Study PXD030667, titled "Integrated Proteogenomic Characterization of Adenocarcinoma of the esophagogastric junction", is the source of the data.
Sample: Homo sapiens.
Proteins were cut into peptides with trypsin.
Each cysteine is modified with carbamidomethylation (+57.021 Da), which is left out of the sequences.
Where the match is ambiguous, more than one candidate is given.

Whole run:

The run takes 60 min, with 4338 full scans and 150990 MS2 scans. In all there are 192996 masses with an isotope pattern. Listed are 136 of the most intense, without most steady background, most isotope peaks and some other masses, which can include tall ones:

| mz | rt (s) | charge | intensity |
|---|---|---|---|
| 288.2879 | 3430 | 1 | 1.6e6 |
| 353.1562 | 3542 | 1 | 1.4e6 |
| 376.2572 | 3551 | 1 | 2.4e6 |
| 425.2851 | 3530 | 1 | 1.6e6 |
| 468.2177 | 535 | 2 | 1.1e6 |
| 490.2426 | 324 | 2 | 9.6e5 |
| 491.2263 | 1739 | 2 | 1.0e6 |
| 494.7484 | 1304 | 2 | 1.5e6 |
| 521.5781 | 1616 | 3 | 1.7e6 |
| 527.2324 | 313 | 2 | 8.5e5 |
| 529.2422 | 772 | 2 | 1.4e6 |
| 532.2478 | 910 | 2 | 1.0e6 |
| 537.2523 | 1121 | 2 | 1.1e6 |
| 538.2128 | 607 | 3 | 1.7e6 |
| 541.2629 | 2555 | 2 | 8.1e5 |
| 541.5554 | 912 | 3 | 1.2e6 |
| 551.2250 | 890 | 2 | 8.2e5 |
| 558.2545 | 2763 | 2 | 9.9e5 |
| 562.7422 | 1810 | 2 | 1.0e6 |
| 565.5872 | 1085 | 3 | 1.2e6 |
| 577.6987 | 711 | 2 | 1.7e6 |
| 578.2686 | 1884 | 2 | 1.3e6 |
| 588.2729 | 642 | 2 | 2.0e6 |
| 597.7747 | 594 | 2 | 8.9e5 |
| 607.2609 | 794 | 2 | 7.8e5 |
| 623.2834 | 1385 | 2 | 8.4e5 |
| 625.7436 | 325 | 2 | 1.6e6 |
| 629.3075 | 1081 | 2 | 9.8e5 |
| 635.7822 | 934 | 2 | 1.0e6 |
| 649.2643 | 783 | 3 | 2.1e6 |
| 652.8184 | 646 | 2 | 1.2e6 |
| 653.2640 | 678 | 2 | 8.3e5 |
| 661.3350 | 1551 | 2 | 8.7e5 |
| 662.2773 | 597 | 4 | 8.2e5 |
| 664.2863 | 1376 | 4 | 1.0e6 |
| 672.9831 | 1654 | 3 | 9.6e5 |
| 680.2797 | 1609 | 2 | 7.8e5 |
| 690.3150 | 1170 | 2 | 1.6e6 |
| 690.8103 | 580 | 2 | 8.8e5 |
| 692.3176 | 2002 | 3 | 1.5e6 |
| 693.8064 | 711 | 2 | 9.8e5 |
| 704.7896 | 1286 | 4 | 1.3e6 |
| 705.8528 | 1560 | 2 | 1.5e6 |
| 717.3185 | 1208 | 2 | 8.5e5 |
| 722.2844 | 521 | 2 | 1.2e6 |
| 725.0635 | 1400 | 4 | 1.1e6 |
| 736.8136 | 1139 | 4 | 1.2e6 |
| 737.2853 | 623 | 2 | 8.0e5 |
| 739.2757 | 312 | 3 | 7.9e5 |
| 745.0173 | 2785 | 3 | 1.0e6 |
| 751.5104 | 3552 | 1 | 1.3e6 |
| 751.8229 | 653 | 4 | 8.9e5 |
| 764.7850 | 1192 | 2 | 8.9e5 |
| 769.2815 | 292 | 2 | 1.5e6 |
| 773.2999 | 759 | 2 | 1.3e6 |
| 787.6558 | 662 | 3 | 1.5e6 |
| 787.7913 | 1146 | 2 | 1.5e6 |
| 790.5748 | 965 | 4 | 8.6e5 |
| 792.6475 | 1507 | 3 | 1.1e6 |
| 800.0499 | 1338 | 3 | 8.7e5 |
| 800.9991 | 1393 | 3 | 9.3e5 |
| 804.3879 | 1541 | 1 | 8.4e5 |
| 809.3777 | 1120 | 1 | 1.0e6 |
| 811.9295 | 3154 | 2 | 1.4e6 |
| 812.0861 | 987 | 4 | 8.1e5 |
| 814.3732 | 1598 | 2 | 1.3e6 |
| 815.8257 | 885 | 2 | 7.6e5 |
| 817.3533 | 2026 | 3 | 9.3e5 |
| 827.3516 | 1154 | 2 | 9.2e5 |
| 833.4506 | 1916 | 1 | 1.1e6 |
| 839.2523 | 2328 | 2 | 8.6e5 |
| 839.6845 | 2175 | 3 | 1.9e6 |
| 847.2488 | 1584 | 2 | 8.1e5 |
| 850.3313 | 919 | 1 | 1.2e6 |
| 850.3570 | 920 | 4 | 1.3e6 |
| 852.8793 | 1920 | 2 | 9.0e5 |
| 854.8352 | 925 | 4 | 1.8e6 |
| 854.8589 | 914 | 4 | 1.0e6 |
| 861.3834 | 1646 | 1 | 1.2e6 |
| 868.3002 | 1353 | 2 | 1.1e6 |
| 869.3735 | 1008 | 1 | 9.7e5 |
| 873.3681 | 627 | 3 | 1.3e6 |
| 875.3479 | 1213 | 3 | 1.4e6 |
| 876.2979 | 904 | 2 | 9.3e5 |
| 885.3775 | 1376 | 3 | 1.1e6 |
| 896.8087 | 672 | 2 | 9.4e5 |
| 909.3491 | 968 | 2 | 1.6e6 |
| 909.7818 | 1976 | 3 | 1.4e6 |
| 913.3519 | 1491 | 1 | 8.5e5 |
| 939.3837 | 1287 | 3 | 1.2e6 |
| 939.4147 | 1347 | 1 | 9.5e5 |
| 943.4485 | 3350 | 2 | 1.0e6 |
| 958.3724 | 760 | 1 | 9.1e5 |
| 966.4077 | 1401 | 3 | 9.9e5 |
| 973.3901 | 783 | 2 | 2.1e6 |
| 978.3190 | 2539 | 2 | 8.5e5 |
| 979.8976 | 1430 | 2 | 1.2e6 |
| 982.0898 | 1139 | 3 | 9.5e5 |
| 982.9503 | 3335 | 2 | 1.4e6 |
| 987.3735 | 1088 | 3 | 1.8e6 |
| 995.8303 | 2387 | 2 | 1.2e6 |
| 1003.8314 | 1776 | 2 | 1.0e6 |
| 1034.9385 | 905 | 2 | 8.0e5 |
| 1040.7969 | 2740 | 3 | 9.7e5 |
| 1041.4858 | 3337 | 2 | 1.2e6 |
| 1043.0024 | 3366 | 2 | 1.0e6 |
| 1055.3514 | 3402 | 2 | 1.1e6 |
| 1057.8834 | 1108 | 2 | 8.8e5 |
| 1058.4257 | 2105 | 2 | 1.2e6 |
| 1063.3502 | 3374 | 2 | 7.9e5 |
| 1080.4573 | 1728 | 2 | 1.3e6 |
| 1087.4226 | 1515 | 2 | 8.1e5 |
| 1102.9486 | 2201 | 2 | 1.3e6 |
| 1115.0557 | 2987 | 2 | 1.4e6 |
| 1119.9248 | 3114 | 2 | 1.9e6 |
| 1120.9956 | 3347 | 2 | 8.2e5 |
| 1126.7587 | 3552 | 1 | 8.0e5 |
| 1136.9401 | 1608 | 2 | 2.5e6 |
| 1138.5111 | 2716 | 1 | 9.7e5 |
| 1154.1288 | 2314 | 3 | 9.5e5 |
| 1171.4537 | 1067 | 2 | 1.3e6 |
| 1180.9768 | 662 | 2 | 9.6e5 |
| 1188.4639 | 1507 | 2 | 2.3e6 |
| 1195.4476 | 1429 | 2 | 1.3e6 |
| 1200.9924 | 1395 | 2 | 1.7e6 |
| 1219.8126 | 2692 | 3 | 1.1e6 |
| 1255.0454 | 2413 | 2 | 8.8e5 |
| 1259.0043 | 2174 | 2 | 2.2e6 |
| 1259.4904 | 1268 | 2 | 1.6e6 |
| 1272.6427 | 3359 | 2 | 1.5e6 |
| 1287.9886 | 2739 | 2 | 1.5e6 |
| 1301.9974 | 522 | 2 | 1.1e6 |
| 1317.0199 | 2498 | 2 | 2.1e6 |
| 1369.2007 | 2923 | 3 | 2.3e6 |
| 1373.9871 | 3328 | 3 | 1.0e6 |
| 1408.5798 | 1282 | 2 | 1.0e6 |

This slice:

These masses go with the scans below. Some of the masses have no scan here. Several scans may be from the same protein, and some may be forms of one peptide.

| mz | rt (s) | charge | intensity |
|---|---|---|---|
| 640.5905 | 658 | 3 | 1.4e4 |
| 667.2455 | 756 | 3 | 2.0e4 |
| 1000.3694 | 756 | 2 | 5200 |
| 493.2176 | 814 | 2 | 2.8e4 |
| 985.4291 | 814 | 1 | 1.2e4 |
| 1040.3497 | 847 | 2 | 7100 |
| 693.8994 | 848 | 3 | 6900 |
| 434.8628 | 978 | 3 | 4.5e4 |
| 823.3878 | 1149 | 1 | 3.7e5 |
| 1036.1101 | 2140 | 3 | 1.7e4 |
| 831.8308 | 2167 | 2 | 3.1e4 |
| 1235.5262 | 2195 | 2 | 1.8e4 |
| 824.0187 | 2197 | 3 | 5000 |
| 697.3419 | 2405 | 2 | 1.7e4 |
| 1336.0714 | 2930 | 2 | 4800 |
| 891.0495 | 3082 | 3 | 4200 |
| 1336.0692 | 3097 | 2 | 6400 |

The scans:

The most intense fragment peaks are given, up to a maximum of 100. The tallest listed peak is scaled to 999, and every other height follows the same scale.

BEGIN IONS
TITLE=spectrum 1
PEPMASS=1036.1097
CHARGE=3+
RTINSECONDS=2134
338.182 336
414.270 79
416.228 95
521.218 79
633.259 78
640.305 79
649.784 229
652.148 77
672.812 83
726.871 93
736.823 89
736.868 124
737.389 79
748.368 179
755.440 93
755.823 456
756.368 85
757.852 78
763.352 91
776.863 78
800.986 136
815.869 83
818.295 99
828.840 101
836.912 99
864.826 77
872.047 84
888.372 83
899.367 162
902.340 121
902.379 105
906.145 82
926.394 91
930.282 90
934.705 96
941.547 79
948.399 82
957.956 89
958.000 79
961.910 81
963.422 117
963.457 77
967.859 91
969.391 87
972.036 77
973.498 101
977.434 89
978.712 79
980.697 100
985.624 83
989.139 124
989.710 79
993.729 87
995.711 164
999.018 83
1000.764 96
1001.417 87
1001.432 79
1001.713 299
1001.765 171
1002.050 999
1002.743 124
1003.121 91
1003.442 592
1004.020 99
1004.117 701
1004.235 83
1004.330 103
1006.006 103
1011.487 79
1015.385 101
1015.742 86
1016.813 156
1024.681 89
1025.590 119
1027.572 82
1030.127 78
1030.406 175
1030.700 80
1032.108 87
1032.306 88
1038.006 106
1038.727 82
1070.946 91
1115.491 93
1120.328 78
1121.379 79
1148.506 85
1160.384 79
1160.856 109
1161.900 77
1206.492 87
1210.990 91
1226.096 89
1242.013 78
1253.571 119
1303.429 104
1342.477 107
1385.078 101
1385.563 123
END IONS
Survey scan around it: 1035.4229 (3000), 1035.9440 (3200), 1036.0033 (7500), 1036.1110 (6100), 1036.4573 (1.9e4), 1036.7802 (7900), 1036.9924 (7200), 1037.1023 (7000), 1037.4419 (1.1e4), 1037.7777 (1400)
Best candidate: KPLPT[+79.9663]AAAQCSFEDPDSAVDDRDSDYR [30%]; KPLPTAAAQCS[+79.9663]FEDPDSAVDDRDSDYR [25%]; none of these [45%]
Peaks accounted for (best match): 338.182 -> y2, 926.394 -> y7, 521.218 -> y8++, 649.784 -> y11++, 755.823 -> y13++, 948.399 -> b17++, 1385.078 -> b25++, 1003.442 -> precursor-H3PO4+++

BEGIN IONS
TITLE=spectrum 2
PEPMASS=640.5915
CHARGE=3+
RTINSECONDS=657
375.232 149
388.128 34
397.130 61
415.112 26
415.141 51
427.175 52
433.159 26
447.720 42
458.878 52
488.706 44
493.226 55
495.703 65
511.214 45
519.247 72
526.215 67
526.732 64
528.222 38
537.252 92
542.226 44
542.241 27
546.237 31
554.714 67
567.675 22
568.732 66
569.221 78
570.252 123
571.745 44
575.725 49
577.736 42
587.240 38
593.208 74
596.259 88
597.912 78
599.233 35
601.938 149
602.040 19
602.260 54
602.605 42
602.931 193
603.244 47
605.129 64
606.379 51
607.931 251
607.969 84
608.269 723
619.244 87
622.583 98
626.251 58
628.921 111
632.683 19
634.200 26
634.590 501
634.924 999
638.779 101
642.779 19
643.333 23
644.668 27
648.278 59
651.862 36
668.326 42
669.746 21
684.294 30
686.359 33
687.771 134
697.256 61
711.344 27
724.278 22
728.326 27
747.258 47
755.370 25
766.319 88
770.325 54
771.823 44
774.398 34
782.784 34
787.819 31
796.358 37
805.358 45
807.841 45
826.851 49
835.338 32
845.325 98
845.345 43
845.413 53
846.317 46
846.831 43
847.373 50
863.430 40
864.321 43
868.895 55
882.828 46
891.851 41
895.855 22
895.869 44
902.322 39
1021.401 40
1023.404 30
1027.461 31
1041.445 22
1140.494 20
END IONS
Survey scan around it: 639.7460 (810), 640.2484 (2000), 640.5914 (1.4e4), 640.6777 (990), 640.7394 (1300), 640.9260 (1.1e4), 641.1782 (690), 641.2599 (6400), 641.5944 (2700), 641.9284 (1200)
Best candidate: ETDSIHSCHSSHS[+79.9663]LSR [60%]; ETDSIHSCHSS[+79.9663]HSLSR [20%]; ETDSIHSCHS[+79.9663]SHSLSR [15%]
Peaks accounted for (best match): 375.232 -> y3, 542.241 -> y4, 766.319 -> y6, 427.175 -> y7++, 495.703 -> y8++, 575.725 -> y9++, 619.244 -> y10++, 687.771 -> y11++, 787.819 -> y13++, 845.345 -> y14++, 895.869 -> y15++, 433.159 -> b4, 546.237 -> b5, 770.325 -> b7, 577.736 -> b10++, 755.370 -> y7-H3PO4, 835.338 -> y7-H2O, 526.732 -> y9-H3PO4++, 570.252 -> y10-H3PO4++, 638.779 -> y11-H3PO4++, 796.358 -> y14-H3PO4++, 415.141 -> b4-H2O, 528.222 -> b5-H2O, 568.732 -> b10-H2O++, 724.278 -> b13-H3PO4++, 864.321 -> b15-H2O++, 607.931 -> precursor-H3PO4+++, 634.590 -> precursor-H2O+++, 634.924 -> precursor-NH3+++

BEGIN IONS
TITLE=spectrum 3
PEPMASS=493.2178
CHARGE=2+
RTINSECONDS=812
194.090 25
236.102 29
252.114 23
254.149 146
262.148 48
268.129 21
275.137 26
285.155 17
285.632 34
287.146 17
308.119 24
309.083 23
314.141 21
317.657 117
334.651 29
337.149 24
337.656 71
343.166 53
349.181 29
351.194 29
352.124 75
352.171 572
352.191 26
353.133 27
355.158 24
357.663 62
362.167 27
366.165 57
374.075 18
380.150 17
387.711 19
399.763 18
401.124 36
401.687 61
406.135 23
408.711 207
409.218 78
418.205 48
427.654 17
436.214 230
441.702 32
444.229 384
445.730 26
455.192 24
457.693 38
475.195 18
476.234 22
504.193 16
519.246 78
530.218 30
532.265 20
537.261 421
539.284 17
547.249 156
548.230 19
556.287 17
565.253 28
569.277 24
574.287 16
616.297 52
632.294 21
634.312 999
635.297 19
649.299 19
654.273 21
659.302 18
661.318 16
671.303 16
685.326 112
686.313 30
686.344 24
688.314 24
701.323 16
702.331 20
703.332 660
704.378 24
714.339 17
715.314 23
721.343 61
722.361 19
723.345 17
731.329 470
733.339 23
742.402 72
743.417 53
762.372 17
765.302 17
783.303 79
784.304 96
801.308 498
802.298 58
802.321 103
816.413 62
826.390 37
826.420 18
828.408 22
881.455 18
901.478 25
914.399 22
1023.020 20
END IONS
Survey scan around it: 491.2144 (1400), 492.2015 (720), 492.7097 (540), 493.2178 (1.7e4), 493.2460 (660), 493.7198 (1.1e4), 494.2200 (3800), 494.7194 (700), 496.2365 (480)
Best candidate: AIS[+79.9663]PTSSSR [99%]
Peaks accounted for: 262.148 -> y2, 349.181 -> y3, 436.214 -> y4, 537.261 -> y5, 634.312 -> y6, 317.657 -> y6++, 801.308 -> y7, 914.399 -> y8, 457.693 -> y8++, 352.124 -> b3, 418.205 -> y4-H2O, 519.246 -> y5-H2O, 616.297 -> y6-H2O, 703.332 -> y7-H3PO4, 783.303 -> y7-H2O, 352.171 -> y7-H3PO4++, 816.413 -> y8-H3PO4, 408.711 -> y8-H3PO4++, 254.149 -> b3-H3PO4, 351.194 -> b4-H3PO4, 539.284 -> b6-H3PO4, 444.229 -> precursor-H3PO4++

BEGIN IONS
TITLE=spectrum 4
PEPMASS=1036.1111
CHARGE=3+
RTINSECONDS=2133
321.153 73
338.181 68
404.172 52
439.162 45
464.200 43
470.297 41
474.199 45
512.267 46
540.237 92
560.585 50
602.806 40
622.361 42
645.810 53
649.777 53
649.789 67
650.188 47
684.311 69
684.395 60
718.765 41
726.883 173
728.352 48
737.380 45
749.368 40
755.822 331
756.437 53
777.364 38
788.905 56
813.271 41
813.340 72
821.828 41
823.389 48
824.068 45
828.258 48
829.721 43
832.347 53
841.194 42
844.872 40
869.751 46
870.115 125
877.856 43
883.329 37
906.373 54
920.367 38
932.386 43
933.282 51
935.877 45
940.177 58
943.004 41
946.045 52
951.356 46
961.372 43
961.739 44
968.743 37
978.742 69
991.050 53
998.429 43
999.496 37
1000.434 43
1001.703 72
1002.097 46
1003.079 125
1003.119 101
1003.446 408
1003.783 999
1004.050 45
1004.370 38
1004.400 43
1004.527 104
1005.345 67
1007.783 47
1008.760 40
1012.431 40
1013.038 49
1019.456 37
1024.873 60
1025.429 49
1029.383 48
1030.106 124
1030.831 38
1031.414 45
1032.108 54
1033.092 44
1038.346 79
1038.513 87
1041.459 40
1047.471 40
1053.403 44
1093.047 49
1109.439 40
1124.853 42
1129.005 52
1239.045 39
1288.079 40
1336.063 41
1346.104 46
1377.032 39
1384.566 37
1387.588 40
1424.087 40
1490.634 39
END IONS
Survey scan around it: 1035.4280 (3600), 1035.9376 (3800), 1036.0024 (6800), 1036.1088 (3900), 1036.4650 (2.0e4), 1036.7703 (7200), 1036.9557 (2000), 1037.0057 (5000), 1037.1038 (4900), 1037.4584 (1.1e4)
Best candidate: KPLPT[+79.9663]AAAQCSFEDPDSAVDDRDSDYR [55%]; KPLPTAAAQCS[+79.9663]FEDPDSAVDDRDSDYR [30%]
Peaks accounted for (best match): 338.181 -> y2, 540.237 -> y4, 649.789 -> y11++, 755.822 -> y13++, 813.340 -> y14++, 877.856 -> y15++, 1384.566 -> y24++, 321.153 -> y2-NH3, 1336.063 -> b25-H3PO4++, 1003.446 -> precursor-H3PO4+++, 1030.106 -> precursor-H2O+++, 1003.783 -> precursor-H3PO4+++ isotope

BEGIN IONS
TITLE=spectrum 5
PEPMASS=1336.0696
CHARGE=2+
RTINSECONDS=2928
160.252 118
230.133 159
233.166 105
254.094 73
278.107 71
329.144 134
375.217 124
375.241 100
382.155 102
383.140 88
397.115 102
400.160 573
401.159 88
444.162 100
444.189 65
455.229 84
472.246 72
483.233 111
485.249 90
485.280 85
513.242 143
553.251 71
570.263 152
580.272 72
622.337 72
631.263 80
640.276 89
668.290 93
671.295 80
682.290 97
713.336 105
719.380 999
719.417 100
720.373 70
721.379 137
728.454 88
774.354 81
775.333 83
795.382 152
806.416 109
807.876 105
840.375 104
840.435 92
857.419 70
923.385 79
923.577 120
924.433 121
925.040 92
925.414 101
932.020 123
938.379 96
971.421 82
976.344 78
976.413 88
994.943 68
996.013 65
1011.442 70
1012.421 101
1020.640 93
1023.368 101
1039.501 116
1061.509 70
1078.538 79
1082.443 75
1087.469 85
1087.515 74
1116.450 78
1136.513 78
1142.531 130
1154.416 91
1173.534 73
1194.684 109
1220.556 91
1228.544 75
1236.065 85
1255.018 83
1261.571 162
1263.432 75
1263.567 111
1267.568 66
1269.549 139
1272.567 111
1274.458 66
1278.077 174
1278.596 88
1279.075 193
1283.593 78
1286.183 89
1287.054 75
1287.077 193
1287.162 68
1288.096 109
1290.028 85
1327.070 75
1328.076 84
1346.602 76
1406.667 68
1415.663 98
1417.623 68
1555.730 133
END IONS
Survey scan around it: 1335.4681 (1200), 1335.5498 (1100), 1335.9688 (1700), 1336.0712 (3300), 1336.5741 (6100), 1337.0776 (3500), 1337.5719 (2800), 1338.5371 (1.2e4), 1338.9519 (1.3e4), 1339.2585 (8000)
Best candidate: DHFLGPQES[+79.9663]FPEENASSPFTQAR [55%]; DHFLGPQESFPEENAS[+79.9663]SPFTQAR [15%]; DHFLGPQESFPEENASS[+79.9663]PFTQAR [15%]
Peaks accounted for (best match): 622.337 -> y5, 719.380 -> y6, 806.416 -> y7, 1078.538 -> y10, 1136.513 -> y20++, 400.160 -> b3, 513.242 -> b4, 570.263 -> b5, 795.382 -> b7, 924.433 -> b8, 1061.509 -> y10-NH3, 1415.663 -> y13-H2O, 1087.515 -> y20-H3PO4++, 1269.549 -> y22-H2O++, 382.155 -> b3-H2O, 976.413 -> b18-H3PO4++, 485.249 -> a4, 1287.077 -> precursor-H3PO4++, 1327.070 -> precursor-H2O++

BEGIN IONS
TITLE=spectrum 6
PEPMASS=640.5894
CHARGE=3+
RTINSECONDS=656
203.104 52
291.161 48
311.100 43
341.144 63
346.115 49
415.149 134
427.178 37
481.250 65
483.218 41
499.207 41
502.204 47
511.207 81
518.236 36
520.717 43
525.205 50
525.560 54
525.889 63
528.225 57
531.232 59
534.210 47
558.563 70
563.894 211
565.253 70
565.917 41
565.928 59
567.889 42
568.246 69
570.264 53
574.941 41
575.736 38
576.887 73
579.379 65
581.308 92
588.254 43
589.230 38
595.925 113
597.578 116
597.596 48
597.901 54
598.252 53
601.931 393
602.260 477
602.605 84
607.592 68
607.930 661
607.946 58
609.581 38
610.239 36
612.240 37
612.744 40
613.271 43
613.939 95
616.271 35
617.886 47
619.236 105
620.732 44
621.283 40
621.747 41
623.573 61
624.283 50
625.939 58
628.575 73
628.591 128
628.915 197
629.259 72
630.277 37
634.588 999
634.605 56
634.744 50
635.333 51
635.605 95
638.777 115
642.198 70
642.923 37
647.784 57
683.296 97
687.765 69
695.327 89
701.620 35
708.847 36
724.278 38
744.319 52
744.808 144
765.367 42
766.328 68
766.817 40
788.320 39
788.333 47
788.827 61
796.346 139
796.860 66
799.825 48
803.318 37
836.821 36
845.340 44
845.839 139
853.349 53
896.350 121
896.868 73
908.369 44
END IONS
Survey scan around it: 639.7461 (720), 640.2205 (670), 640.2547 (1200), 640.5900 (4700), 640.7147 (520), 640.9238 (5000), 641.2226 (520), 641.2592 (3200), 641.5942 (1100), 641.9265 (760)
Best candidate: ETDSIHSCHSSHS[+79.9663]LSR [65%]; ETDSIHSCHSS[+79.9663]HSLSR [20%]; ETDSIHSCHSSHSLS[+79.9663]R [10%]; ETDSIHSCHS[+79.9663]SHSLSR [5%]
Peaks accounted for (best match): 766.328 -> y6, 853.349 -> y7, 427.178 -> y7++, 575.736 -> y9++, 619.236 -> y10++, 687.765 -> y11++, 744.319 -> y12++, 845.340 -> y14++, 563.894 -> y14+++, 597.578 -> y15+++, 683.296 -> b6, 534.210 -> b9++, 525.205 -> y4-NH3, 581.308 -> y5-H3PO4, 291.161 -> y5-H3PO4++, 570.264 -> y10-H3PO4++, 610.239 -> y10-H2O++, 638.777 -> y11-H3PO4++, 695.327 -> y12-H3PO4++, 796.346 -> y14-H3PO4++, 836.821 -> y14-NH3++, 415.149 -> b4-H2O, 528.225 -> b5-H2O, 612.240 -> b11-H2O++, 724.278 -> b13-H3PO4++, 203.104 -> a2, 607.930 -> precursor-H3PO4+++, 634.588 -> precursor-H2O+++, 612.744 -> b11-H2O++ isotope

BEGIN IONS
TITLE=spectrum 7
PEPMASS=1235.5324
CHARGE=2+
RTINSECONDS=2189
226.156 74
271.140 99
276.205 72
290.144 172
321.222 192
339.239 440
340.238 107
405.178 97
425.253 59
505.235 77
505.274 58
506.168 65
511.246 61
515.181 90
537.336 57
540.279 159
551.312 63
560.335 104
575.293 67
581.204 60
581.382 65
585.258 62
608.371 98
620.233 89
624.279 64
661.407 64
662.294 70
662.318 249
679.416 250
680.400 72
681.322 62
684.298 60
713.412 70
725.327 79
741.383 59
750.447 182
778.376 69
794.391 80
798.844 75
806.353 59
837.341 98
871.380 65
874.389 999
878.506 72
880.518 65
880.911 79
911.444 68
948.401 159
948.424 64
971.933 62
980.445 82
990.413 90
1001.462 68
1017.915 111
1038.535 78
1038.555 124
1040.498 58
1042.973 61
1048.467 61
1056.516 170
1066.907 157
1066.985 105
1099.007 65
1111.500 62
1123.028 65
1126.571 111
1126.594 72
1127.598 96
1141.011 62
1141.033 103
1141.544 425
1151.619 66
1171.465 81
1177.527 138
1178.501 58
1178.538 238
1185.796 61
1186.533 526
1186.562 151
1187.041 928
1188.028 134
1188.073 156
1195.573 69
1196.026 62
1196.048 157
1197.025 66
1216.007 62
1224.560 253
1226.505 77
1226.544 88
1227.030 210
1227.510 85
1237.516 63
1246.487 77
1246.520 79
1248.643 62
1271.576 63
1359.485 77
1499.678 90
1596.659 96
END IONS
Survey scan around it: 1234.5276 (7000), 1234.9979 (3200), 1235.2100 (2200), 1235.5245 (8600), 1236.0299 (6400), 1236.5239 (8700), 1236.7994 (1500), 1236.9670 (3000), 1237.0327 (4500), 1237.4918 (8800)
Best candidate: KPLPTAAAQCS[+79.9663]FEDPDSAVDDR [99%]
Peaks accounted for: 290.144 -> y2, 405.178 -> y3, 662.318 -> y6, 874.389 -> y8, 1171.465 -> y21++, 226.156 -> b2, 339.239 -> b3, 537.336 -> b5, 608.371 -> b6, 679.416 -> b7, 750.447 -> b8, 878.506 -> b9, 1038.535 -> b10, 1596.659 -> b14, 798.844 -> b14++, 948.401 -> b17++, 661.407 -> b7-H2O, 1186.533 -> precursor-H3PO4++, 1226.544 -> precursor-H2O++, 1227.030 -> precursor-NH3++, 271.140 -> internal AAQ, 540.279 -> internal PTAAAQ, 1187.041 -> precursor-H3PO4++ isotope

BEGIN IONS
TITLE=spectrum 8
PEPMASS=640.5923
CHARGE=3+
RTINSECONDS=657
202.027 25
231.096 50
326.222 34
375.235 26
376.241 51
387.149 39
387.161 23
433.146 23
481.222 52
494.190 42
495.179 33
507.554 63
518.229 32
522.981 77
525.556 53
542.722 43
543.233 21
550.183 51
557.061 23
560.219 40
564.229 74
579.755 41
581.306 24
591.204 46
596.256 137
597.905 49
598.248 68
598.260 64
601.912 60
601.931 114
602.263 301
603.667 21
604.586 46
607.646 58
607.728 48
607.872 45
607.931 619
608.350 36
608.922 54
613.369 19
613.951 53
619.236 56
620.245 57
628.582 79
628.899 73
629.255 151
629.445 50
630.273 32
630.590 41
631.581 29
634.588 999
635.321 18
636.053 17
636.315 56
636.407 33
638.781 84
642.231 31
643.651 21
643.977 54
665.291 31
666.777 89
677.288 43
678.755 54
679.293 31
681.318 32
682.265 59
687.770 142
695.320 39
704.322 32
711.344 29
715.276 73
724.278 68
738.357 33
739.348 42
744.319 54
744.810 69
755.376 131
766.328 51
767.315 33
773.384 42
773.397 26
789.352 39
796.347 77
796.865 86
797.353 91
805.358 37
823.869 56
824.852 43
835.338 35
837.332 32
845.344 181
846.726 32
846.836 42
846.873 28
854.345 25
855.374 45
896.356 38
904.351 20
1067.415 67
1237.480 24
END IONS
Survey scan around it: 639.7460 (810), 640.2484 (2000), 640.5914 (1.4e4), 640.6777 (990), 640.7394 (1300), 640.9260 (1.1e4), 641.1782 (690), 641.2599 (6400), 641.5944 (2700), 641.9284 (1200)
Best candidate: ETDSIHSCHSSHS[+79.9663]LSR [85%]; ETDSIHSCHSS[+79.9663]HSLSR [5%]
Peaks accounted for (best match): 375.235 -> y3, 679.293 -> y5, 766.328 -> y6, 1237.480 -> y10, 619.236 -> y10++, 687.770 -> y11++, 744.319 -> y12++, 525.556 -> y13+++, 845.344 -> y14++, 231.096 -> b2, 1067.415 -> b9, 581.306 -> y5-H3PO4, 755.376 -> y7-H3PO4, 835.338 -> y7-H2O, 638.781 -> y11-H3PO4++, 678.755 -> y11-H2O++, 695.320 -> y12-H3PO4++, 796.347 -> y14-H3PO4++, 846.873 -> y15-H3PO4++, 665.291 -> b6-H2O, 724.278 -> b13-H3PO4++, 607.931 -> precursor-H3PO4+++, 634.588 -> precursor-H2O+++

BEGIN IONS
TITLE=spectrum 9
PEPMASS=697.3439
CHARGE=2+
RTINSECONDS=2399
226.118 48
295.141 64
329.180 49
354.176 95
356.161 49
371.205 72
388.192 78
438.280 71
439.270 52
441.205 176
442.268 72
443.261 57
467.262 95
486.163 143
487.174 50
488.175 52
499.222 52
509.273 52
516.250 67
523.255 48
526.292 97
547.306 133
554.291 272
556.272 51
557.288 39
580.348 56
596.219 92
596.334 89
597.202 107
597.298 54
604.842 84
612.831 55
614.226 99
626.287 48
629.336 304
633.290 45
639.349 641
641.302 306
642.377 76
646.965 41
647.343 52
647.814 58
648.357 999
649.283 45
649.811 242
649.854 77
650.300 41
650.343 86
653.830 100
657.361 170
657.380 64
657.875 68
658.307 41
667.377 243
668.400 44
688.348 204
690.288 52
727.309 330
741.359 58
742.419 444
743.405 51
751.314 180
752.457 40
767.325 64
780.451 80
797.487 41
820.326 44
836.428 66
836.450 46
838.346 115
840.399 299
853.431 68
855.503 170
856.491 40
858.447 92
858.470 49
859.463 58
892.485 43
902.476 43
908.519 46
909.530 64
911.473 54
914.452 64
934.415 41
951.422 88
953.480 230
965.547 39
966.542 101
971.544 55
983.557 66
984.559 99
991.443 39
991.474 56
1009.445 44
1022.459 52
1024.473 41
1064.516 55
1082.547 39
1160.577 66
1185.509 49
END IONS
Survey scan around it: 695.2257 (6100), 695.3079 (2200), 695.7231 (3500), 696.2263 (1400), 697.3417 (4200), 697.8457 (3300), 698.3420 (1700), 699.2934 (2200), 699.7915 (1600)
Best candidate: SPQQLLLQGSS[+79.9663]R [60%]; SPQQLLLQGS[+79.9663]SR [40%]
Peaks accounted for (best match): 486.163 -> y4, 614.226 -> y5, 727.309 -> y6, 840.399 -> y7, 953.480 -> y8, 653.830 -> y11++, 441.205 -> b4, 554.291 -> b5, 667.377 -> b6, 780.451 -> b7, 908.519 -> b8, 965.547 -> b9, 388.192 -> y4-H3PO4, 516.250 -> y5-H3PO4, 596.219 -> y5-H2O, 597.202 -> y5-NH3, 629.336 -> y6-H3PO4, 742.419 -> y7-H3PO4, 855.503 -> y8-H3PO4, 983.557 -> y9-H3PO4, 1064.516 -> y9-NH3, 604.842 -> y11-H3PO4++, 295.141 -> b3-H2O, 650.343 -> b6-NH3, 648.357 -> precursor-H3PO4++, 688.348 -> precursor-H2O++, 226.118 -> internal PQ, 354.176 -> internal PQQ, 467.262 -> internal PQQL, 580.348 -> internal PQQLL

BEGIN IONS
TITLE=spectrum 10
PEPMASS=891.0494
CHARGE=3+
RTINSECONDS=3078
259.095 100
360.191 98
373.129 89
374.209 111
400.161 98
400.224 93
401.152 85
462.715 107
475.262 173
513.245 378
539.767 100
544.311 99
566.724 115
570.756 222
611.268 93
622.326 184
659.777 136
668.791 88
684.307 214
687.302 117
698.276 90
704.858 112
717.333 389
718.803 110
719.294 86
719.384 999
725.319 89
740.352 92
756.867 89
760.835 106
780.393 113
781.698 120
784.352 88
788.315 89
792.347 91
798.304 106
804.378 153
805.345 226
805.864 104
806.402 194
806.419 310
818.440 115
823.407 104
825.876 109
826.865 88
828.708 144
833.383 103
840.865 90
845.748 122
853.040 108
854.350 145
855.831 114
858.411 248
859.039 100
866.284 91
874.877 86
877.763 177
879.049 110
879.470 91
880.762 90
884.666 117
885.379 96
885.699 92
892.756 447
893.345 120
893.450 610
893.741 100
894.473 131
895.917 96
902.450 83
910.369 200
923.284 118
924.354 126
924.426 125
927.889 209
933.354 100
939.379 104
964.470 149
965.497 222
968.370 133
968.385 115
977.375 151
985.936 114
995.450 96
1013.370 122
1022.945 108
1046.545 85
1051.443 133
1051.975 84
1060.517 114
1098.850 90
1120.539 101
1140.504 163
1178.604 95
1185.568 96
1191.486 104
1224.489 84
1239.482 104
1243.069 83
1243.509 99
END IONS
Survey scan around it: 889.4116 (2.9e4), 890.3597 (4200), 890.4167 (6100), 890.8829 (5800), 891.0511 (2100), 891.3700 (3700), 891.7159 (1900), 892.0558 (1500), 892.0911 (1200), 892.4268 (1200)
Best candidate: DHFLGPQES[+79.9663]FPEENASSPFTQAR [99%]
Peaks accounted for: 374.209 -> y3, 475.262 -> y4, 622.326 -> y5, 719.384 -> y6, 360.191 -> y6++, 806.419 -> y7, 893.450 -> y8, 964.470 -> y9, 539.767 -> y10++, 717.333 -> y13++, 1051.443 -> y18++, 400.161 -> b3, 513.245 -> b4, 924.426 -> b8, 462.715 -> b8++, 854.350 -> b14++, 933.354 -> b16++, 1060.517 -> y10-H2O, 1140.504 -> b10-H3PO4, 570.756 -> b10-H3PO4++, 788.315 -> b13-H2O++, 805.345 -> b14-H3PO4++, 840.865 -> b15-H3PO4++, 924.354 -> b16-H2O++, 927.889 -> b17-H3PO4++, 968.370 -> b17-NH3++, 858.411 -> precursor-H3PO4+++, 885.379 -> precursor-NH3+++

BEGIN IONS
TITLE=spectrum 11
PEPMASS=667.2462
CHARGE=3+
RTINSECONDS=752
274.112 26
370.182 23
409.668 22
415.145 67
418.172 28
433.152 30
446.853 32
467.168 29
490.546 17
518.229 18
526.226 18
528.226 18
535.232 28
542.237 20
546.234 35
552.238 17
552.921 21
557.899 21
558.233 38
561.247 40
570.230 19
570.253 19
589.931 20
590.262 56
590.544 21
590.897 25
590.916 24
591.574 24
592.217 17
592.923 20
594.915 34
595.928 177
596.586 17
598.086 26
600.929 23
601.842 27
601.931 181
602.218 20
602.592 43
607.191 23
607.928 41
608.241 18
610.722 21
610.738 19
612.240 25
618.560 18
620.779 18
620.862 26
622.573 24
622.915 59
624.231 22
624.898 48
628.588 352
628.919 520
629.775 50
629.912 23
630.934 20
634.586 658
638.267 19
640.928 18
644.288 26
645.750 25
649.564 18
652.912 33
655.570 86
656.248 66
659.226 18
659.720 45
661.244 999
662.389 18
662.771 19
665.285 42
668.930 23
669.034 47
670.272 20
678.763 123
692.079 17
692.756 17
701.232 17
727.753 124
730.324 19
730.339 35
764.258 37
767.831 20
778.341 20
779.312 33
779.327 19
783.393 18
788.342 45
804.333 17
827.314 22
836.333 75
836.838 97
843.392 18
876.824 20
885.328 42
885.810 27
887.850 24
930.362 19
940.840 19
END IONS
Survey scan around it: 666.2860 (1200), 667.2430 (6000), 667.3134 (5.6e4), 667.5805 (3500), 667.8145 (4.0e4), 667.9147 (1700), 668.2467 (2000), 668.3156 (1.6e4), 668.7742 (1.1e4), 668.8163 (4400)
Best candidate: ETDSIHSCHS[+79.9663]SHS[+79.9663]LSR [30%]; ETDSIHSCHSS[+79.9663]HS[+79.9663]LSR [30%]; ETDSIHSCHSS[+79.9663]HSLS[+79.9663]R [15%]; ETDSIHSCHS[+79.9663]SHSLS[+79.9663]R [15%]
Peaks accounted for (best match): 542.237 -> y4, 467.168 -> y7++, 659.226 -> y10++, 727.753 -> y11++, 885.328 -> y14++, 433.152 -> b4, 546.234 -> b5, 930.362 -> b8, 418.172 -> y7-H3PO4++, 607.191 -> y9-NH3++, 678.763 -> y11-H3PO4++, 836.333 -> y14-H3PO4++, 876.824 -> y14-NH3++, 415.145 -> b4-H2O, 528.226 -> b5-H2O, 665.285 -> b6-H2O, 612.240 -> b11-H3PO4++, 764.258 -> b13-H3PO4++, 634.586 -> precursor-H3PO4+++, 661.244 -> precursor-H2O+++, 836.838 -> y14-H3PO4++ isotope

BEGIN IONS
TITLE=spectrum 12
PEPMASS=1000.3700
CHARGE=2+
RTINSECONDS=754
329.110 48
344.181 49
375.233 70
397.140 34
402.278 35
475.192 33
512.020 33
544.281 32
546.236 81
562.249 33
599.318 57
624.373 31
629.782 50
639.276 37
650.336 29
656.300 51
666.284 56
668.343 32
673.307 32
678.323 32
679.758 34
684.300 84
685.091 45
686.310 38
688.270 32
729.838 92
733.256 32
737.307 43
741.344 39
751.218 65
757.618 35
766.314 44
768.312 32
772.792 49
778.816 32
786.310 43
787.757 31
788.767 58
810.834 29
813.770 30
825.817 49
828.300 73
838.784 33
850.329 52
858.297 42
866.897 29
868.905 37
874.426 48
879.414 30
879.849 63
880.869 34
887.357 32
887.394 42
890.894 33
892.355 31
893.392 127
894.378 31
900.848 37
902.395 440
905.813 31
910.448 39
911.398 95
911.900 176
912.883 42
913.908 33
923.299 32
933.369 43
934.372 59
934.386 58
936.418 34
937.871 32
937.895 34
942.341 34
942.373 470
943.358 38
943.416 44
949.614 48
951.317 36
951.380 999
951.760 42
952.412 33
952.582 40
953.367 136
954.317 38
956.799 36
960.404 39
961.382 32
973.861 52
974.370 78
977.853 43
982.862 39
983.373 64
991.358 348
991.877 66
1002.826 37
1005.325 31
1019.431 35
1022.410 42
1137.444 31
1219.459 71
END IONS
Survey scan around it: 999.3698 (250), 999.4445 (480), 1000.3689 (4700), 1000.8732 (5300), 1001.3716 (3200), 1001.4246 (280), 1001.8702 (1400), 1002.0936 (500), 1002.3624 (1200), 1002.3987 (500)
Best candidate: ETDS[+79.9663]IHSCHSS[+79.9663]HSLSR [20%]; ETDS[+79.9663]IHS[+79.9663]CHSSHSLSR [15%]; ETDSIHSCHS[+79.9663]S[+79.9663]HSLSR [15%]; ETDSIHS[+79.9663]CHSS[+79.9663]HSLSR [10%]; none of these [40%]
Peaks accounted for (best match): 375.233 -> y3, 599.318 -> y5, 766.314 -> y6, 668.343 -> y6-H3PO4, 1219.459 -> y10-H2O, 778.816 -> y13-H3PO4++, 951.380 -> precursor-H3PO4++, 991.358 -> precursor-H2O++, 991.877 -> precursor-NH3++

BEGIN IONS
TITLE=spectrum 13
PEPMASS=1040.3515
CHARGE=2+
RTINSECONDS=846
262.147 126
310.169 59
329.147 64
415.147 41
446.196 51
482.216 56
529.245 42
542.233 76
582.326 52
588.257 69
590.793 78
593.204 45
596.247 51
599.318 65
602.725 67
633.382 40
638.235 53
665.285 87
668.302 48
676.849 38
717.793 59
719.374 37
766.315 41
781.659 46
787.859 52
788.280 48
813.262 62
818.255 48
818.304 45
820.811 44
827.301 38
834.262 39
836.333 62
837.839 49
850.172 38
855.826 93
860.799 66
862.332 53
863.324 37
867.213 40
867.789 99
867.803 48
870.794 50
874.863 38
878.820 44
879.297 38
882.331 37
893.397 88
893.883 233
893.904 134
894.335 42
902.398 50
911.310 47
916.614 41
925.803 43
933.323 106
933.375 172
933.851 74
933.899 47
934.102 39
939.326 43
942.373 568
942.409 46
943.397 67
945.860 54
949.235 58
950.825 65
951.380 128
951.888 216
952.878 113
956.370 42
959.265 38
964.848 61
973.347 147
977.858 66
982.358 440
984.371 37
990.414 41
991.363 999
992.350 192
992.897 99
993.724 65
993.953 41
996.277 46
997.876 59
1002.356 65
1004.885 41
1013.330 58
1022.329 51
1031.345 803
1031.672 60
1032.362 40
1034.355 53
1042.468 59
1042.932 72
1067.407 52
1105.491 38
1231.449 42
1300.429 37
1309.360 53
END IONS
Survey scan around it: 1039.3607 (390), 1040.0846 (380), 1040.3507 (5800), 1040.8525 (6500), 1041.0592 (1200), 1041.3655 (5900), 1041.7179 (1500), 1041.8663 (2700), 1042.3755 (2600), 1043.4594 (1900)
Best candidate: ETDS[+79.9663]IHS[+79.9663]CHSSHS[+79.9663]LSR [15%]; ETDS[+79.9663]IHS[+79.9663]CHSS[+79.9663]HSLSR [10%]; ETDS[+79.9663]IHSCHS[+79.9663]SHS[+79.9663]LSR [5%]; ETDSIHS[+79.9663]CHS[+79.9663]SHS[+79.9663]LSR [5%]; none of these [65%]
Peaks accounted for (best match): 262.147 -> y2, 542.233 -> y4, 766.315 -> y6, 990.414 -> y8, 867.803 -> y13++, 836.333 -> y7-NH3, 1300.429 -> y10-NH3, 415.147 -> b4-H3PO4, 665.285 -> b6-H3PO4, 860.799 -> b14-H3PO4++, 991.363 -> precursor-H3PO4++, 1031.345 -> precursor-H2O++

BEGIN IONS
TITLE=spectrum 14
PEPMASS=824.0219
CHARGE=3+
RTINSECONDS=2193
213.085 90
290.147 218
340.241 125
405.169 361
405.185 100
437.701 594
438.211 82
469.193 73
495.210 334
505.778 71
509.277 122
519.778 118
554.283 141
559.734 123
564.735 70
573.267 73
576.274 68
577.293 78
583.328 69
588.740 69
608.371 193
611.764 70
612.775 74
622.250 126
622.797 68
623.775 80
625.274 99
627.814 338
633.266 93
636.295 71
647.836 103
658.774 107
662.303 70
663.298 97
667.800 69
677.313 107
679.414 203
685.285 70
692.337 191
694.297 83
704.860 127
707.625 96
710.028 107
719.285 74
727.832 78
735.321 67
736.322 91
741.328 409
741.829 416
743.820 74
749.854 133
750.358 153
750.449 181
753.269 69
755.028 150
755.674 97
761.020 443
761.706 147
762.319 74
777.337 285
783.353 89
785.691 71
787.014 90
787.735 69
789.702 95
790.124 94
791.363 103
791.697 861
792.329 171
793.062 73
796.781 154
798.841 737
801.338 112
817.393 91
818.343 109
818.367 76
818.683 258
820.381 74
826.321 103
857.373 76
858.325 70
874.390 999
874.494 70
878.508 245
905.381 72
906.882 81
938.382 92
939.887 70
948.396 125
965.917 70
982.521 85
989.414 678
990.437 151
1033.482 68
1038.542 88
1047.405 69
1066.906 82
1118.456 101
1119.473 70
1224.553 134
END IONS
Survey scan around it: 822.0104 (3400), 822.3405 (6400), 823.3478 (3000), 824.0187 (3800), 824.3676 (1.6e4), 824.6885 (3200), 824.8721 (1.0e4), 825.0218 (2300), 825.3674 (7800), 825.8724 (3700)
Same neutral mass as scan 7, in a different charge state and at about the same time. The peaks in common include that scan's b9, b10, b14++, b17++, y2, y3, y6 and y8.
Best candidate: KPLPTAAAQCS[+79.9663]FEDPDSAVDDR [99%]
Peaks accounted for: 290.147 -> y2, 405.169 -> y3, 662.303 -> y6, 777.337 -> y7, 874.390 -> y8, 437.701 -> y8++, 989.414 -> y9, 495.210 -> y9++, 1118.456 -> y10, 559.734 -> y10++, 633.266 -> y11++, 796.781 -> y13++, 608.371 -> b6, 679.414 -> b7, 750.449 -> b8, 878.508 -> b9, 1038.542 -> b10, 519.778 -> b10++, 741.328 -> b13++, 798.841 -> b14++, 948.396 -> b17++, 857.373 -> y8-NH3, 554.283 -> b11-H3PO4++, 627.814 -> b12-H3PO4++, 667.800 -> b12-H2O++, 692.337 -> b13-H3PO4++, 749.854 -> b14-H3PO4++, 939.887 -> b17-NH3++, 791.363 -> precursor-H3PO4+++, 818.343 -> precursor-NH3+++, 213.085 -> internal DP, 741.829 -> b13++ isotope, 750.358 -> b14-H3PO4++ isotope, 818.683 -> precursor-NH3+++ isotope

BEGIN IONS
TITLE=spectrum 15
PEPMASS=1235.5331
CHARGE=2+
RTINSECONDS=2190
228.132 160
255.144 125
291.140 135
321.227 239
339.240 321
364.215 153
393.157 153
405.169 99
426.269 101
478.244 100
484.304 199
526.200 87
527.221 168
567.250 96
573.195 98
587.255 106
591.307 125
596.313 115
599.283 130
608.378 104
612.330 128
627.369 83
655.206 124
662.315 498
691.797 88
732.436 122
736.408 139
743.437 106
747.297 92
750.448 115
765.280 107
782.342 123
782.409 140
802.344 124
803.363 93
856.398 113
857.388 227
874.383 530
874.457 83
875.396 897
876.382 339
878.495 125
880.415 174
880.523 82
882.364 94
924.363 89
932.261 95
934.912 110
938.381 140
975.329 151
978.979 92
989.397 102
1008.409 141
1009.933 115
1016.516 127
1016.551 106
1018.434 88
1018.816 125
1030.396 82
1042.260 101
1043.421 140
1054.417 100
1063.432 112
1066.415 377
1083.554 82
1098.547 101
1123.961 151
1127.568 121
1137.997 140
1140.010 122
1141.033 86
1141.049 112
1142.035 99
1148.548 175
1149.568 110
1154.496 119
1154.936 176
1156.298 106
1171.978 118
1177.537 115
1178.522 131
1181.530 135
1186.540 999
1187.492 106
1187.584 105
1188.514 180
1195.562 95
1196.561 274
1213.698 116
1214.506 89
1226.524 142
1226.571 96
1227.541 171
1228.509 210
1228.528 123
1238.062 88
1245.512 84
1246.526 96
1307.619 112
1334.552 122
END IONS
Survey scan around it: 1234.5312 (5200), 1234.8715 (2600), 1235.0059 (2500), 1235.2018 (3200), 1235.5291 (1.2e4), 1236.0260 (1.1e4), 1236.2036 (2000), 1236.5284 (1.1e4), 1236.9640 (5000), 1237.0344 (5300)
The same precursor as scan 7 and at about the same time. Shared peaks include scan 7's b3, b6, b8, b9, y3, y6 and y8.
Best candidate: KPLPTAAAQCS[+79.9663]FEDPDSAVDDR [90%]
Peaks accounted for: 405.169 -> y3, 662.315 -> y6, 874.383 -> y8, 1066.415 -> y19++, 339.240 -> b3, 608.378 -> b6, 750.448 -> b8, 878.495 -> b9, 1334.552 -> y12-H3PO4, 321.227 -> b3-H2O, 732.436 -> b8-H2O, 1188.514 -> b11-NH3, 934.912 -> b18-H3PO4++, 1186.540 -> precursor-H3PO4++, 1226.524 -> precursor-H2O++

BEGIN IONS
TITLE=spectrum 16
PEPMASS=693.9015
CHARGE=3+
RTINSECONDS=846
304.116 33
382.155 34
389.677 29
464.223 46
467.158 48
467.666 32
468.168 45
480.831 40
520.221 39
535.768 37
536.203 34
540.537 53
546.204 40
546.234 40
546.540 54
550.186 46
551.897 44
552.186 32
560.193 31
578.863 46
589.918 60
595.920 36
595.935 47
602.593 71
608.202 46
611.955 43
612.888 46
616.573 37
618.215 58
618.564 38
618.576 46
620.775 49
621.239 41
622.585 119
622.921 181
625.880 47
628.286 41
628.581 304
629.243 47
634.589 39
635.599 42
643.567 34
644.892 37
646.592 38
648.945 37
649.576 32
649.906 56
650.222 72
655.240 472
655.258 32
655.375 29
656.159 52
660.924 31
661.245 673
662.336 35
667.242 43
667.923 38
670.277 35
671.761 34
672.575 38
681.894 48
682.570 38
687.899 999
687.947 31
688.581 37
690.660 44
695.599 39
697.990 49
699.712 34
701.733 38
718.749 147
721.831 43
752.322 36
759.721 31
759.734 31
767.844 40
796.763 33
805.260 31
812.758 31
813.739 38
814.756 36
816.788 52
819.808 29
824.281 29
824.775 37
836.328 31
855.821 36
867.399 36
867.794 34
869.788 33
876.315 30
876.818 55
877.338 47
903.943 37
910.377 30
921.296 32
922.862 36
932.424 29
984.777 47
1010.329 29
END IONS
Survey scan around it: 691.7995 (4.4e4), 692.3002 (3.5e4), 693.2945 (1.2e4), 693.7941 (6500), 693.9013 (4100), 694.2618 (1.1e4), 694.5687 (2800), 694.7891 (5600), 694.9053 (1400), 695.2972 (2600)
Best candidate: ETDSIHS[+79.9663]CHS[+79.9663]S[+79.9663]HSLSR [15%]; ETDSIHS[+79.9663]CHSS[+79.9663]HS[+79.9663]LSR [10%]; ETDSIHS[+79.9663]CHS[+79.9663]SHS[+79.9663]LSR [10%]; ETDSIHS[+79.9663]CHSS[+79.9663]HSLS[+79.9663]R [5%]; none of these [60%]
Peaks accounted for (best match): 467.158 -> y7++, 824.281 -> y12++, 867.794 -> y13++, 578.863 -> y13+++, 546.234 -> b5, 1010.329 -> b8, 650.222 -> y10-H3PO4++, 718.749 -> y11-H3PO4++, 876.315 -> y14-H3PO4++, 752.322 -> b7-H3PO4, 661.245 -> precursor-H3PO4+++, 687.899 -> precursor-H2O+++, 876.818 -> y14-H3PO4++ isotope

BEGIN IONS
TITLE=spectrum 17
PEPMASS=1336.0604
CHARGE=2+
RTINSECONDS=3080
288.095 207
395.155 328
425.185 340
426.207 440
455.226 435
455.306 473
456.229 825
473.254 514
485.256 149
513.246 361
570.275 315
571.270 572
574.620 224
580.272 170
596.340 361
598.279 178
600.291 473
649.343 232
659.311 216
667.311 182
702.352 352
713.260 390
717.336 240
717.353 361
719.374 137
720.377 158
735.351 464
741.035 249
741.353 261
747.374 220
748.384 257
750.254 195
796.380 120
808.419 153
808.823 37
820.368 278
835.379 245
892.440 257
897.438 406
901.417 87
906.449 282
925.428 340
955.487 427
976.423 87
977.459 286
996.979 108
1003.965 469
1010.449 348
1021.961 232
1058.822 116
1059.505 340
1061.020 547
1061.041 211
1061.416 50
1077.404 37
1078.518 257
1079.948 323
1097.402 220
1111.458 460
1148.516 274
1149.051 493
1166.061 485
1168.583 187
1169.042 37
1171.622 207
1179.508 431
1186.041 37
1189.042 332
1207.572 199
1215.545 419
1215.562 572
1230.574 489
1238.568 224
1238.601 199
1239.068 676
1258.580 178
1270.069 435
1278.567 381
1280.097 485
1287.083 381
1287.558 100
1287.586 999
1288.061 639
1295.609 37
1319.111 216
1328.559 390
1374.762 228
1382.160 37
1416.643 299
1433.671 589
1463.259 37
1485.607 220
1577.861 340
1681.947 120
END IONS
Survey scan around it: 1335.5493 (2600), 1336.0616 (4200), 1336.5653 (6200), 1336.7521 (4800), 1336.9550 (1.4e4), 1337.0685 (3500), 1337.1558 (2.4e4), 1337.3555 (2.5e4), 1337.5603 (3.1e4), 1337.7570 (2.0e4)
The same neutral mass as scan 10, in a different charge state and at about the same time. Shared peaks include that scan's b4, y6 and y13++.
Best candidate: DHFLGPQES[+79.9663]FPEENASSPFTQAR [90%]
Peaks accounted for: 719.374 -> y6, 1078.518 -> y10, 1207.572 -> y11, 1433.671 -> y13, 717.336 -> y13++, 1079.948 -> y19++, 1278.567 -> y22++, 513.246 -> b4, 570.275 -> b5, 667.311 -> b6, 702.352 -> y6-NH3, 1416.643 -> y13-NH3, 1270.069 -> y22-NH3++, 976.423 -> b18-H3PO4++, 1287.083 -> precursor-H3PO4++, 1287.586 -> precursor-H3PO4++ isotope

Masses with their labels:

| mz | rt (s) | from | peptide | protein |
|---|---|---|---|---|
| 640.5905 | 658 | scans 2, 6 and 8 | ETDSIHSCHSSHS[+79.9663]LSR (site uncertain) | UNC13B |
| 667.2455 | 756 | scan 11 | ETDSIHSCHS[+79.9663]SHS[+79.9663]LSR (site uncertain) | UNC13B |
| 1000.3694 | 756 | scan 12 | ETDS[+79.9663]IHSCHSS[+79.9663]HSLSR (only a guess) | UNC13B, if the peptide is right |
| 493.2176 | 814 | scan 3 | AIS[+79.9663]PTSSSR | UNC13B |
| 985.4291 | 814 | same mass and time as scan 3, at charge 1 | AIS[+79.9663]PTSSSR | UNC13B |
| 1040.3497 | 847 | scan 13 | ETDS[+79.9663]IHS[+79.9663]CHSSHS[+79.9663]LSR (only a guess) | UNC13B, if the peptide is right |
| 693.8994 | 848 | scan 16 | ETDSIHS[+79.9663]CHS[+79.9663]S[+79.9663]HSLSR (only a guess) | UNC13B, if the peptide is right |
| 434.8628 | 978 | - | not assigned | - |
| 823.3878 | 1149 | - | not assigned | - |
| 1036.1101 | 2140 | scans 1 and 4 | KPLPT[+79.9663]AAAQCSFEDPDSAVDDRDSDYR (site uncertain) | UNC13B |
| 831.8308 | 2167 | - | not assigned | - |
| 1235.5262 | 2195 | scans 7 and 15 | KPLPTAAAQCS[+79.9663]FEDPDSAVDDR | UNC13B |
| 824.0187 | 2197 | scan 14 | KPLPTAAAQCS[+79.9663]FEDPDSAVDDR | UNC13B |
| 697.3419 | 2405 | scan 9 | SPQQLLLQGSS[+79.9663]R (site uncertain) | UNC13B |
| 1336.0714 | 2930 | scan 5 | DHFLGPQES[+79.9663]FPEENASSPFTQAR (site uncertain) | UNC13B |
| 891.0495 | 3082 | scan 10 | DHFLGPQES[+79.9663]FPEENASSPFTQAR | UNC13B |
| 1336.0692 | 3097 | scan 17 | DHFLGPQES[+79.9663]FPEENASSPFTQAR | UNC13B |

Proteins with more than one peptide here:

- Scans 2, 3, 4, 5, 6, 7, 8, 9, 10, 11, 14, 15 and 17: 6 peptides of Protein unc-13 homolog B (UNC13B, O14795). These scans cover residues 166-192, 222-233, 252-260, 289-304 and 351-373 of its 1591 residues. Scans 1, 12, 13 and 16 may belong here too.